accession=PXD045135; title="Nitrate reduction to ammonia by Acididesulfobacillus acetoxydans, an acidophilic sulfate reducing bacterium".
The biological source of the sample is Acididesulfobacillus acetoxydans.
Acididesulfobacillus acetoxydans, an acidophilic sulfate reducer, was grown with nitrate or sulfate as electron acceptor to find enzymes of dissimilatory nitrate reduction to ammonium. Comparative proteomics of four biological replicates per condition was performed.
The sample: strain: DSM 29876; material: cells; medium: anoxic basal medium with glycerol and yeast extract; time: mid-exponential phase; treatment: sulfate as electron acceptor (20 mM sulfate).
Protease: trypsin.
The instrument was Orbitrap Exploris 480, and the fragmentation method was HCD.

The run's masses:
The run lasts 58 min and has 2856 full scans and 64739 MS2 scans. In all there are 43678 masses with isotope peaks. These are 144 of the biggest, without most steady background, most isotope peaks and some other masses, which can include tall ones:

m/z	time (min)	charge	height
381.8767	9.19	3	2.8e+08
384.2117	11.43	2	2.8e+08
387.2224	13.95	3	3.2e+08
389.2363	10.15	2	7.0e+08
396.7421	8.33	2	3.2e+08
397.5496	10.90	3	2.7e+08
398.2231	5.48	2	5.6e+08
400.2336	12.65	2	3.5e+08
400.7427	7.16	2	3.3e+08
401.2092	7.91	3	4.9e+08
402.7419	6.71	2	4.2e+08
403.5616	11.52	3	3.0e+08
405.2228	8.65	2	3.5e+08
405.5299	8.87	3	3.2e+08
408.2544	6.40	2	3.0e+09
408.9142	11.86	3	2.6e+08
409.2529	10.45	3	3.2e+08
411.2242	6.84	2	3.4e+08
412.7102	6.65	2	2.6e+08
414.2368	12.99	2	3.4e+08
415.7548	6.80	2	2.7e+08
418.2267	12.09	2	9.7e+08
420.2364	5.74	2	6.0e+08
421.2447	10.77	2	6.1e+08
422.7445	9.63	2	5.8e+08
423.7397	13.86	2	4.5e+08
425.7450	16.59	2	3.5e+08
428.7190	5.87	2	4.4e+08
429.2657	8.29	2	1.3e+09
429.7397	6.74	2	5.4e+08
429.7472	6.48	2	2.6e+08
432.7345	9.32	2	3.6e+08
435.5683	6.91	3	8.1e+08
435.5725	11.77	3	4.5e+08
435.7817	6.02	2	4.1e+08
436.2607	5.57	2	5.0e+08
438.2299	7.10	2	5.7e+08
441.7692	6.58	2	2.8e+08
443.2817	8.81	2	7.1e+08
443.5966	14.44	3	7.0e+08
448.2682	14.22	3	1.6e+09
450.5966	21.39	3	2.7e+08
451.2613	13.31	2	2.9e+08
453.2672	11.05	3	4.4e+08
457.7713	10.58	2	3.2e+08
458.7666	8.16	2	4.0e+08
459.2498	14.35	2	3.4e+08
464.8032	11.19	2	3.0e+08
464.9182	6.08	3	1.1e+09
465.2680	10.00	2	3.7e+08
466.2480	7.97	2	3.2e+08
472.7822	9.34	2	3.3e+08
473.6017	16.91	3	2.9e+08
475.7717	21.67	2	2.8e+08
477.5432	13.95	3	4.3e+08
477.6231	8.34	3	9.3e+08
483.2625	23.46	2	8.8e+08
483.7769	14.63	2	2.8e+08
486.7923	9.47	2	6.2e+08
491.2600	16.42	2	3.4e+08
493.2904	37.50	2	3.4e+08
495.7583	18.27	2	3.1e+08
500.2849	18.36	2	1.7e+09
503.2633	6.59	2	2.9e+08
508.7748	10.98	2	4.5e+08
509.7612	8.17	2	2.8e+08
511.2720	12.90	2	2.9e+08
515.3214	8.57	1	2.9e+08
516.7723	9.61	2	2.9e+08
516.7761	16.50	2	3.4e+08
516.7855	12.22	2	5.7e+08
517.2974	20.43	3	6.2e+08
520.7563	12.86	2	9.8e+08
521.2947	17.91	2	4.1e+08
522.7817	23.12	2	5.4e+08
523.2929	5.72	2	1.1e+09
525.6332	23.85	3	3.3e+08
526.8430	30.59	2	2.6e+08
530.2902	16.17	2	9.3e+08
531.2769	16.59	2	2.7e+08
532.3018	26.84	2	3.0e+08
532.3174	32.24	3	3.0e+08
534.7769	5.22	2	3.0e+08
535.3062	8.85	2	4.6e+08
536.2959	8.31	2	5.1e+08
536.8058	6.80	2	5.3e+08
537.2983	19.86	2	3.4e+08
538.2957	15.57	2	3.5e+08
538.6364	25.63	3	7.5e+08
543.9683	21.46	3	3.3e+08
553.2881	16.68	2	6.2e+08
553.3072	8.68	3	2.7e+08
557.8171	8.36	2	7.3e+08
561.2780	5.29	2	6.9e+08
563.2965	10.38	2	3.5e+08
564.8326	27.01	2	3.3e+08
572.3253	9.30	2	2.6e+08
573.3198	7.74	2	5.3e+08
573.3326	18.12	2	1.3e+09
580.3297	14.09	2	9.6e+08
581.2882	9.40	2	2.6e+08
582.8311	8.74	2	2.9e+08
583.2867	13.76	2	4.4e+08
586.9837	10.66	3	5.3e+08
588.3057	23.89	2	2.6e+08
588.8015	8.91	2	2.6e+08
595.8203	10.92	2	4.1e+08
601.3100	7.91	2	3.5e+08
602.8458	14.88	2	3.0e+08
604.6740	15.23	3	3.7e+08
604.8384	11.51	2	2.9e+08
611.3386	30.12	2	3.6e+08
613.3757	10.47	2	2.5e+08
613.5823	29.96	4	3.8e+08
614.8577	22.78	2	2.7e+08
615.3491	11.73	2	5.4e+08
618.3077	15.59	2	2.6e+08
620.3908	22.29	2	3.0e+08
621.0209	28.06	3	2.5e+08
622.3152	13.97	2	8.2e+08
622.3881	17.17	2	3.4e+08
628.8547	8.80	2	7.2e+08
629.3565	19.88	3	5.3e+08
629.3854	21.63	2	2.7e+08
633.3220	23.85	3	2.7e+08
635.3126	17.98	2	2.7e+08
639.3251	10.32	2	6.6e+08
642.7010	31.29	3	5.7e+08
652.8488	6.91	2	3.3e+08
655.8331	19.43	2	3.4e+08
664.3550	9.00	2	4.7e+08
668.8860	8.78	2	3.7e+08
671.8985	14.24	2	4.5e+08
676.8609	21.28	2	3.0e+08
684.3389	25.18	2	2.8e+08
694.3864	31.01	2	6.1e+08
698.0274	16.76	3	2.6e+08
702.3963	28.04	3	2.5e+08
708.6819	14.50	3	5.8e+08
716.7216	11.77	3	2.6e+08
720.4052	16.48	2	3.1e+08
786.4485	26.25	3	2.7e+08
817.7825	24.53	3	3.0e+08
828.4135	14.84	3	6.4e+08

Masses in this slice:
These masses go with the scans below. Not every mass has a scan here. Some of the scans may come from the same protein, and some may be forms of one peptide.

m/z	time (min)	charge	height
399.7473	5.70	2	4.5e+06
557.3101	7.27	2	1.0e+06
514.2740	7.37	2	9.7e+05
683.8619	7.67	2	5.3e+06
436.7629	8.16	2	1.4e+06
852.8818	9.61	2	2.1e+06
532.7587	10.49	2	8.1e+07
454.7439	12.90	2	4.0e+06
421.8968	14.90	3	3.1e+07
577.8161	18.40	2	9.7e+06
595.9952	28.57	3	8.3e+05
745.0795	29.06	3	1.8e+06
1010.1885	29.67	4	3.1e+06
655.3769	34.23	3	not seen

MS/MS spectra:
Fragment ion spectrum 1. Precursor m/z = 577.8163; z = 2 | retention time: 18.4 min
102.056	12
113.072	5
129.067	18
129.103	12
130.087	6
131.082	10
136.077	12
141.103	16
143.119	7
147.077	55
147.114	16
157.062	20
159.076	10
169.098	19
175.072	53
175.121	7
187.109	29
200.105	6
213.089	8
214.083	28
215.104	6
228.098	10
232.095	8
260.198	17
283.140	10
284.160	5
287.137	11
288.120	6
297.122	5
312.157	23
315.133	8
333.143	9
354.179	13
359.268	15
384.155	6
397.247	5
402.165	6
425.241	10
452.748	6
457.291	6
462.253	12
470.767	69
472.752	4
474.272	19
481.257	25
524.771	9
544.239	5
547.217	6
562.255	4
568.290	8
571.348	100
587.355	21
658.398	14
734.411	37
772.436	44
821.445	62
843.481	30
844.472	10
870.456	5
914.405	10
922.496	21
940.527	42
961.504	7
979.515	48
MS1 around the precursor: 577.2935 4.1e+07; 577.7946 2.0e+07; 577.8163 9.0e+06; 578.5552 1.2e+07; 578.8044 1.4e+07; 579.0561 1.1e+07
ID: DVPANALAVER (very high)
Protein: Bifunctional protein GlmU (glmU, A0A8S0WVV4)
Fragment annotation: 470.767 (y9^2); 772.436 (y7); 940.527 (y9); 843.481 (y8); 187.109 (a2); 312.157 (b3); 587.355 (y5); 474.272 (y4); 658.398 (y6); 354.179 (internal PANA); 102.056 (imm E); 462.253 (y9-NH3^2); 287.137 (y2-NH3); 283.140 (internal PAN); 175.121 (y1); 215.104 (b2); 284.160 (a3)
Probably mixed in: SSGTSYPDVLK (2+, m/z 577.29): 147.114 (y1); 175.072 (b2); 232.095 (b3); 260.198 (y2); 333.143 (b4); 359.268 (y3); 571.348 (y5); 734.411 (y6); 821.445 (y7); 922.496 (y8); 979.515 (y9)

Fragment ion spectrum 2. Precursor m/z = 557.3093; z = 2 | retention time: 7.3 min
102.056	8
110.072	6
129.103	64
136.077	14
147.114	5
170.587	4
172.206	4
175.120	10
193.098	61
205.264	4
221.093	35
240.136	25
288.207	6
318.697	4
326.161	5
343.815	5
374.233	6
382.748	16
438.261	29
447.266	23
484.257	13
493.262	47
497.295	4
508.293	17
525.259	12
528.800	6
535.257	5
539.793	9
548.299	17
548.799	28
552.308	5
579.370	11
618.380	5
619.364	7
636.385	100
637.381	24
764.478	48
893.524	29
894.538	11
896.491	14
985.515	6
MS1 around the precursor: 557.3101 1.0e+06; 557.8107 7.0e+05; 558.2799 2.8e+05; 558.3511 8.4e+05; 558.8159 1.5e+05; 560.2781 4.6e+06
ID: GYEKGYLRK (very high)
Protein: Fumarate hydratase (DEACI_0125, A0A8S0W653)
Fragment annotation: 636.385 (y5); 129.103 (y1-H2O); 193.098 (a2); 764.478 (y6); 221.093 (b2); 893.524 (y7); 438.261 (y7-H2O^2); 548.799 (precursor-NH3^2); 447.266 (y7^2); 548.299 (precursor-H2O^2); 382.748 (y6^2); 136.077 (imm Y); 484.257 (b8^2); 579.370 (y4); 102.056 (imm E); 619.364 (y5-NH3); 528.800 (y8^2); 374.233 (y6-NH3^2); 147.114 (y1); 535.257 (b5); 318.697 (y5^2)

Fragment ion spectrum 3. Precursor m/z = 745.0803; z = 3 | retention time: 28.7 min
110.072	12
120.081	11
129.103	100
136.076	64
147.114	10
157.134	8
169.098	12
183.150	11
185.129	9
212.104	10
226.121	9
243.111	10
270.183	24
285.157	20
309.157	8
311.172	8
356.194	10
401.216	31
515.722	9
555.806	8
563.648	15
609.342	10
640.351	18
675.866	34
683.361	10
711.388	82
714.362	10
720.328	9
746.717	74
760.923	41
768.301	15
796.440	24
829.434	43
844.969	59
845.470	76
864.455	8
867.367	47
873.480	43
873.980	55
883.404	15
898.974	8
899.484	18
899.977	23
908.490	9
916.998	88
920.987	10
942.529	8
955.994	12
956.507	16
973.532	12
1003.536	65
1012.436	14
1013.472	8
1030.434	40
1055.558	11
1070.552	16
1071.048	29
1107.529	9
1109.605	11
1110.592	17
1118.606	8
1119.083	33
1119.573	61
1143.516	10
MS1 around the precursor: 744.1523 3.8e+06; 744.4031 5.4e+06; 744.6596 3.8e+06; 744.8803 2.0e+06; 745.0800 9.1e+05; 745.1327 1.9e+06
ID: VKPVRPVGLFKEYFGDPER (high)
Protein: AMP-dependent synthetase/ligase (DEACI_2845, A0A8S0WGT2)
Fragment annotation: 916.998 (b16^2); 1003.536 (y17^2); 136.076 (imm Y); 401.216 (y3); 883.404 (y7); 1012.436 (y8); 120.081 (imm F); 720.328 (y6); 908.490 (b16-NH3^2)
Probably mixed in: MGHPESEVYLSGPAVAAASAVRGEISHPR (4+, m/z 744.63): 768.301 (b7); 867.367 (b8); 1030.434 (b9); 1143.516 (b10)

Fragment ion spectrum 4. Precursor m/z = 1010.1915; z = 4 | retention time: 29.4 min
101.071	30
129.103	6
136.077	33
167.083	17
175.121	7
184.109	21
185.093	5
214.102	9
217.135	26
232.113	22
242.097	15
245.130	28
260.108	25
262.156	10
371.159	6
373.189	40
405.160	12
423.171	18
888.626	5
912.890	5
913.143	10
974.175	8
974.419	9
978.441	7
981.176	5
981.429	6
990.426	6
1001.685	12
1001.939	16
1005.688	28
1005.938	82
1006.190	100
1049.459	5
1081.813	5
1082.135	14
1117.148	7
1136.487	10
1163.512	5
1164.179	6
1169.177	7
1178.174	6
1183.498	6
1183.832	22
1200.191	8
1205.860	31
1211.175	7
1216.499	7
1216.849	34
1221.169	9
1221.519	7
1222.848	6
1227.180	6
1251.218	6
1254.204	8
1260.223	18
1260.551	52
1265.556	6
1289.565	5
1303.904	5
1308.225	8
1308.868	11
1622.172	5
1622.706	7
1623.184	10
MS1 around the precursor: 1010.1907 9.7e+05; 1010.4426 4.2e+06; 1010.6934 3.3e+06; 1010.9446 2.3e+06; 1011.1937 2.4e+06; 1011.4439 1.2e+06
ID: unknown

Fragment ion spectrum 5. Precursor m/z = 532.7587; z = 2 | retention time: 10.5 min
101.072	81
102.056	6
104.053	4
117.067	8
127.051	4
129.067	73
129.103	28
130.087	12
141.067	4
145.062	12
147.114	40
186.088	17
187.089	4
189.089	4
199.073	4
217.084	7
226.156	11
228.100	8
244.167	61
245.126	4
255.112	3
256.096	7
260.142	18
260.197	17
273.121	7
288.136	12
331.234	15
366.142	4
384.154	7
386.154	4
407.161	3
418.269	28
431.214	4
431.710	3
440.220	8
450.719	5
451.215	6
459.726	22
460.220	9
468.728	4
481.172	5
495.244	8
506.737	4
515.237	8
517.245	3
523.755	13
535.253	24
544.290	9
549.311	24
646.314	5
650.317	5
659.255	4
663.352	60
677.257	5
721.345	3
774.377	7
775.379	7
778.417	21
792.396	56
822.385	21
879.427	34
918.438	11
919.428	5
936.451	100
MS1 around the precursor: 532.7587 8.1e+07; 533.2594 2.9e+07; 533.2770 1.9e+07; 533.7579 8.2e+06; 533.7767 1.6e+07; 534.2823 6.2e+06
ID: GAGSENMSALK (very high)
Protein: Fumarate hydratase (DEACI_0125, A0A8S0W653)
Fragment annotation: 936.451 (y9); 101.072 (a2); 129.067 (b2); 663.352 (y6); 792.396 (y7); 147.114 (y1); 879.427 (y8); 129.103 (y1-H2O); 418.269 (y4); 549.311 (y5); 459.726 (y9-H2O^2); 186.088 (b3); 260.197 (y2); 331.234 (y3); 523.755 (precursor-H2O^2); 130.087 (y1-NH3); 145.062 (internal GS); 918.438 (y9-H2O); 460.220 (y9-NH3^2); 117.067 (internal GS-CO); 495.244 (y10-H2O^2); 440.220 (y8^2); 273.121 (b4); 384.154 (b5-H2O); 217.084 (internal SE); 102.056 (imm E); 919.428 (y9-NH3); 127.051 (internal GS-H2O); 104.053 (imm M); 189.089 (internal SE-CO); 468.728 (y9^2); 199.073 (internal SE-H2O); 245.126 (a4); 431.214 (y8-H2O^2); 431.710 (y8-NH3^2); 255.112 (b4-H2O)
Probably mixed in: TWKQYDPK (2+, m/z 533.27): 244.167 (y2); 288.136 (b2); 544.290 (b4); 650.317 (y5); 778.417 (y6); 822.385 (b6)

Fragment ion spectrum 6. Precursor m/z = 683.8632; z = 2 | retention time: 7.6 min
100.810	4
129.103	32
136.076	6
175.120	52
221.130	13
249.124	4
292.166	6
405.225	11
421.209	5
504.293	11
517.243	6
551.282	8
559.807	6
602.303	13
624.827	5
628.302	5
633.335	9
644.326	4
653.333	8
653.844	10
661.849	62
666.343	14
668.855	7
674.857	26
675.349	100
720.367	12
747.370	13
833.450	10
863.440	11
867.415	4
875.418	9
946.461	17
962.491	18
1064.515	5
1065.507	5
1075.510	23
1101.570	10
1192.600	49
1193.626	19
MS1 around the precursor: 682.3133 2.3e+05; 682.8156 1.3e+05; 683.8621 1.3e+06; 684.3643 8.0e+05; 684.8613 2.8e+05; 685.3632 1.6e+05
ID: TFREISENSKR (very high)
Protein: AMP-dependent synthetase/ligase (DEACI_2845, A0A8S0WGT2)
Fragment annotation: 675.349 (precursor-NH3^2); 175.120 (y1); 1192.600 (b10); 674.857 (precursor-H2O^2); 962.491 (y8); 221.130 (a2); 720.367 (y6); 863.440 (b7); 405.225 (b3); 504.293 (y4); 1101.570 (y9-NH3); 833.450 (y7); 633.335 (y5); 551.282 (y9-NH3^2); 559.807 (y9^2); 517.243 (b4-NH3); 624.827 (y10-NH3^2); 1064.515 (b9); 249.124 (b2)
Probably mixed in: YKEAQGGIEESR (2+, m/z 683.84): 292.166 (b2); 421.209 (b3); 747.370 (y7); 946.461 (y9); 1075.510 (y10)

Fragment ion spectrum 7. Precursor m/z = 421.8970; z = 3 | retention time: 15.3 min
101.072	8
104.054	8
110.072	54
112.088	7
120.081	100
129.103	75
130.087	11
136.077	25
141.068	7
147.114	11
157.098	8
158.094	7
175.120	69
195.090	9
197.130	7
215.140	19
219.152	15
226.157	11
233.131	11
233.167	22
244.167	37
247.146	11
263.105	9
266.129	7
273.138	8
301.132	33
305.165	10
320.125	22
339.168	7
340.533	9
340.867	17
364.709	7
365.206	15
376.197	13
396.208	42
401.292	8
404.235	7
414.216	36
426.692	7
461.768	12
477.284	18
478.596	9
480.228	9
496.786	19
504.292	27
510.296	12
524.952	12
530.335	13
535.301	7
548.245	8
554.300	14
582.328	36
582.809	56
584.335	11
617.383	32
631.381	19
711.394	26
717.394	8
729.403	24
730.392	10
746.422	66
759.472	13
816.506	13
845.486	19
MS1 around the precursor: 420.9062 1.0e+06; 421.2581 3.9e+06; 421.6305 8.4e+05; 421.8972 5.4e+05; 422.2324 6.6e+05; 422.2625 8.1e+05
ID: VGDFVEIKNSR (very high)
Protein: Bifunctional protein GlmU (glmU, A0A8S0WVV4)
Fragment annotation: 120.081 (imm F); 129.103 (a2); 175.120 (y1); 746.422 (y6); 582.809 (y10^2); 617.383 (y5); 504.292 (y4); 729.403 (y6-NH3); 320.125 (internal GDF); 496.786 (y8^2); 845.486 (y7); 219.152 (internal FV-CO); 365.206 (y6-NH3^2); 554.300 (y9^2); 376.197 (y3); 247.146 (internal FV); 263.105 (internal DF); 157.098 (b2); 112.088 (imm R-NH3); 158.094 (y1-NH3); 364.709 (y6-H2O^2)
Probably mixed in: HYLVGTAGHVDHGKTELIR (5+, m/z 421.43): 301.132 (b2); 401.292 (y3); 414.216 (b3); 530.335 (y4); 631.381 (y5); 816.506 (y7)

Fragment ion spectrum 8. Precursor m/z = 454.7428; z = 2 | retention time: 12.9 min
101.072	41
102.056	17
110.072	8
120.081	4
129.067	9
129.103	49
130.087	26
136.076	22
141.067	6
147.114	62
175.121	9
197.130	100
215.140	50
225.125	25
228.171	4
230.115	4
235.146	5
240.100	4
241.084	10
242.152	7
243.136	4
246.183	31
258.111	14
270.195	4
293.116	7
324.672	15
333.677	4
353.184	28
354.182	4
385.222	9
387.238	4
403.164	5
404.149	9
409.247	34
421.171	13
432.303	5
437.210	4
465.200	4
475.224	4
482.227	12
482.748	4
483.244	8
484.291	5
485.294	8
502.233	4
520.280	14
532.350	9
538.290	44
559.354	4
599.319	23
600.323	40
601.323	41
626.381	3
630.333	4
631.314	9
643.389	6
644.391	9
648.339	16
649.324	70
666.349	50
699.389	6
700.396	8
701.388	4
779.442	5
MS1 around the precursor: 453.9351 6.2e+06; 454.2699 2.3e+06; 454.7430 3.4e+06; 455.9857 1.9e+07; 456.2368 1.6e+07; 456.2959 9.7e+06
ID: ELQEYVK (very high)
Protein: AMP-dependent synthetase/ligase (DEACI_2845, A0A8S0WGT2)
Fragment annotation: 649.324 (y5-NH3); 147.114 (y1); 215.140 (a2); 666.349 (y5); 129.103 (y1-H2O); 538.290 (y4); 101.072 (imm Q); 409.247 (y3); 246.183 (y2); 353.184 (b3-H2O); 130.087 (y1-NH3); 225.125 (b2-H2O); 136.076 (imm Y); 102.056 (a1); 648.339 (y5-H2O); 324.672 (y5-H2O^2); 520.280 (y4-H2O); 258.111 (internal QE); 421.171 (internal QEY); 482.227 (b4-H2O); 242.152 (internal LQ); 293.116 (internal EY); 403.164 (internal QEY-H2O); 779.442 (y6); 243.136 (b2); 240.100 (internal QE-H2O); 333.677 (y5^2); 228.171 (y2-H2O); 230.115 (internal QE-CO)
Probably mixed in: RIDVDVQTGKVK (3+, m/z 453.27): 270.195 (b2); 385.222 (b3); 484.291 (b4); 532.350 (y5); 599.319 (b5)

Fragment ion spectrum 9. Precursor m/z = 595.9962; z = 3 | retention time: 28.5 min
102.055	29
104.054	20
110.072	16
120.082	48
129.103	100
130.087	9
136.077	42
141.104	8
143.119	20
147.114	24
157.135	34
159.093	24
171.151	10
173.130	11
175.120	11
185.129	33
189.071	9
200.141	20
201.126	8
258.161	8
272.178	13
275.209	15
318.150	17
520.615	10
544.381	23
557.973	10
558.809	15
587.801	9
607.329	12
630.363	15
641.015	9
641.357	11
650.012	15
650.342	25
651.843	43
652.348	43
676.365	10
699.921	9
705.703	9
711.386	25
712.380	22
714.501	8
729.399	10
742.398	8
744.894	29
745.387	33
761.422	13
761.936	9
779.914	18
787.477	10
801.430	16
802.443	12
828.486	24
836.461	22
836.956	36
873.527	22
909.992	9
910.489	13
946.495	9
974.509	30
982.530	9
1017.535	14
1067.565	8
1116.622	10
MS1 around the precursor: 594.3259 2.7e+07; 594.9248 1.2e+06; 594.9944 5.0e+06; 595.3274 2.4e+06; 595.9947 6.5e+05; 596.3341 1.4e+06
ID: LALWWVDDAGREVKK (very high)
Protein: AMP-dependent synthetase/ligase (DEACI_2845, A0A8S0WGT2)
Fragment annotation: 129.103 (y1-H2O); 652.348 (y11^2 13C); 651.843 (y11^2); 836.956 (y14^2); 157.135 (a2); 185.129 (b2); 744.894 (y12^2); 102.055 (imm E); 159.093 (imm W); 147.114 (y1); 801.430 (y13^2); 558.809 (y10^2); 275.209 (y2); 1017.535 (y9); 1116.622 (y10); 787.477 (y7); 130.087 (y1-NH3)

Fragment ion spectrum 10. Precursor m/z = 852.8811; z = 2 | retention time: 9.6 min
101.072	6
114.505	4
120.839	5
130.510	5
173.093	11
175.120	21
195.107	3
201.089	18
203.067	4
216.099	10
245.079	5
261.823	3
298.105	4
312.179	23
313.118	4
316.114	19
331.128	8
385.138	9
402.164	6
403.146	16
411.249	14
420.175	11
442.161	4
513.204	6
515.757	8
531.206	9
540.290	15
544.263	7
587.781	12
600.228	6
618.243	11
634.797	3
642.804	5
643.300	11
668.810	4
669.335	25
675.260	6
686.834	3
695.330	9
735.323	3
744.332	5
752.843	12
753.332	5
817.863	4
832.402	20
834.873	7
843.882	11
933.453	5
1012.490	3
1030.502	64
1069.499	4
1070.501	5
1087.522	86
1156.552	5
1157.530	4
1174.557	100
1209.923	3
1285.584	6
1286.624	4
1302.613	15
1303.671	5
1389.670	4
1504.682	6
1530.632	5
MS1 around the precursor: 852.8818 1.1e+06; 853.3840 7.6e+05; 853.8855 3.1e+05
ID: AEDSQSGPTYEEVHR (very high)
Protein: AMP-dependent synthetase/ligase (DEACI_2845, A0A8S0WGT2)
Fragment annotation: 1174.557 (y10); 1087.522 (y9); 1030.502 (y8); 669.335 (y5); 312.179 (y2); 175.120 (y1); 832.402 (y6); 316.114 (b3); 201.089 (b2); 403.146 (b4); 540.290 (y4); 1302.613 (y11); 411.249 (y3); 587.781 (y10^2); 752.843 (y13^2); 843.882 (precursor-H2O^2); 618.243 (b6); 173.093 (a2); 643.300 (y11-NH3^2); 216.099 (internal SQ); 695.330 (y12^2); 531.206 (b5); 385.138 (b4-H2O); 331.128 (internal DSQ); 515.757 (y8^2); 544.263 (y9^2); 513.204 (b5-H2O); 1285.584 (y11-NH3); 1504.682 (y13); 101.072 (imm Q); 600.228 (b6-H2O); 675.260 (b7); 933.453 (y7); 1156.552 (y10-H2O); 1070.501 (y9-NH3); 744.332 (y13-NH3^2); 245.079 (internal ED); 1530.632 (b14); 642.804 (y11-H2O^2); 203.067 (internal DS); 313.118 (internal DSQ-H2O); 1157.530 (y10-NH3); 1389.670 (y12); 1069.499 (y9-H2O); 298.105 (b3-H2O); 1012.490 (y8-H2O)

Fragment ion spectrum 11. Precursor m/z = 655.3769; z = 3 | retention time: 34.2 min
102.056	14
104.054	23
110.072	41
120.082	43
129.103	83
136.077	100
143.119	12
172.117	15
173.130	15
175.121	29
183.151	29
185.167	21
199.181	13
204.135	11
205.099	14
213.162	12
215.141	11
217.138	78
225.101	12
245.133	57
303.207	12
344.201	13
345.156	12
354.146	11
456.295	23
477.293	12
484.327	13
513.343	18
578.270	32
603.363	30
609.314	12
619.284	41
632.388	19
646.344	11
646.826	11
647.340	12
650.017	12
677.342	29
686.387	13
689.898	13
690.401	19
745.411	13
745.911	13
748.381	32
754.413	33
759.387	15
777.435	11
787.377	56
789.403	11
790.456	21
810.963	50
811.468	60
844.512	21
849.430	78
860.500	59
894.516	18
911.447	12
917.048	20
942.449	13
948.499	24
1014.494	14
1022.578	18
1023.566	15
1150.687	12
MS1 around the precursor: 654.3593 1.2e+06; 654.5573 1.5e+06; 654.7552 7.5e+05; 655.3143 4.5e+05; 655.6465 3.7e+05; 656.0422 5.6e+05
ID: MLVLEDLKQYKFPALR (very high)
Protein: AMP-dependent synthetase/ligase (DEACI_2845, A0A8S0WGT2)
Fragment annotation: 136.077 (imm Y); 217.138 (a2); 811.468 (y13^2 13C); 860.500 (y14^2); 245.133 (b2); 810.963 (y13^2); 120.082 (imm F); 754.413 (y12^2); 603.363 (y5); 175.121 (y1); 104.054 (imm M); 456.295 (y4); 185.167 (internal LV-CO); 917.048 (y15^2); 632.388 (y10^2); 690.401 (y11^2 13C); 894.516 (y7); 1022.578 (y8); 102.056 (imm E); 689.898 (y11^2); 745.911 (b12-H2O^2); 745.411 (y12-H2O^2); 344.201 (b3); 213.162 (internal LV); 1150.687 (y9)
Probably mixed in: RFEADPAYADFATMMVK (3+, m/z 654.98): 609.314 (y5); 619.284 (b5); 787.377 (b7); 942.449 (y8)

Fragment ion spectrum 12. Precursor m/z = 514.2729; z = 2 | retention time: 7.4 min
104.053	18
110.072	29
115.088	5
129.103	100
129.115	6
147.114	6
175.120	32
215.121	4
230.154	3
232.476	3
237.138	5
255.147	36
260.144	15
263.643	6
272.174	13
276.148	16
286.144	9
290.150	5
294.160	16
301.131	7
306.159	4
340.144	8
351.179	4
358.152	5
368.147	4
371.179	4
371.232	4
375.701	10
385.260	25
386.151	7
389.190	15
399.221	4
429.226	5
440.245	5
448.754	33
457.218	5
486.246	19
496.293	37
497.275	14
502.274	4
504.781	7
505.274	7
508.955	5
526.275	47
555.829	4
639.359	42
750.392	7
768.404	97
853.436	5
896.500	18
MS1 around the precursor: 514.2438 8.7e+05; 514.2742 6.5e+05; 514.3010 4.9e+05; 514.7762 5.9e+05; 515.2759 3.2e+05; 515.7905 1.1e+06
ID: MKEIHVDR (very high)
Protein: Fumarate hydratase (DEACI_0125, A0A8S0W653)
Fragment annotation: 768.404 (y6); 526.275 (y4); 639.359 (y5); 448.754 (y7^2); 175.120 (y1); 110.072 (imm H); 104.053 (imm M); 896.500 (y7); 260.144 (b2); 389.190 (b3); 375.701 (y6-H2O^2); 750.392 (y6-H2O); 505.274 (precursor-H2O^2); 129.115 (imm R); 263.643 (y4^2); 440.245 (y7-NH3^2); 290.150 (y2); 237.138 (internal HV); 853.436 (b7); 371.179 (b3-H2O); 502.274 (b4); 371.232 (internal KEI)

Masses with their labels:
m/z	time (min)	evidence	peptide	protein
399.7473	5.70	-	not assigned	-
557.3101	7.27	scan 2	GYEKGYLRK	Fumarate hydratase (A0A8S0W653)
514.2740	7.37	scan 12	MKEIHVDR	Fumarate hydratase (A0A8S0W653)
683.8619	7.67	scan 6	TFREISENSKR	AMP-dependent synthetase/ligase (A0A8S0WGT2)
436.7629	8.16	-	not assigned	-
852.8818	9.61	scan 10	AEDSQSGPTYEEVHR	AMP-dependent synthetase/ligase (A0A8S0WGT2)
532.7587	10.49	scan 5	GAGSENMSALK	Fumarate hydratase (A0A8S0W653)
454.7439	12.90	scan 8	ELQEYVK	AMP-dependent synthetase/ligase (A0A8S0WGT2)
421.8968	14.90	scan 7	VGDFVEIKNSR	glmU
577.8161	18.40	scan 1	DVPANALAVER	glmU
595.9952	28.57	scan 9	LALWWVDDAGREVKK	AMP-dependent synthetase/ligase (A0A8S0WGT2)
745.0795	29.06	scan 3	VKPVRPVGLFKEYFGDPER	AMP-dependent synthetase/ligase (A0A8S0WGT2)
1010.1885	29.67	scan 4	not assigned	-
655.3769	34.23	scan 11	MLVLEDLKQYKFPALR	AMP-dependent synthetase/ligase (A0A8S0WGT2)

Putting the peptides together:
- Scans 1 and 7: 2 peptides of Bifunctional protein GlmU (glmU, A0A8S0WVV4). These scans cover residues 342-352 and 428-438 of its 453 residues.
- Scans 2, 5 and 12: 3 peptides of Fumarate hydratase (DEACI_0125, A0A8S0W653). These scans cover residues 1-8, 100-108 and 146-156 of its 285 residues.
- Scans 3, 6, 8, 9, 10 and 11: 6 peptides of AMP-dependent synthetase/ligase (DEACI_2845, A0A8S0WGT2). These scans cover residues 2-16, 43-68, 292-307, 389-407 and 499-505 of its 552 residues.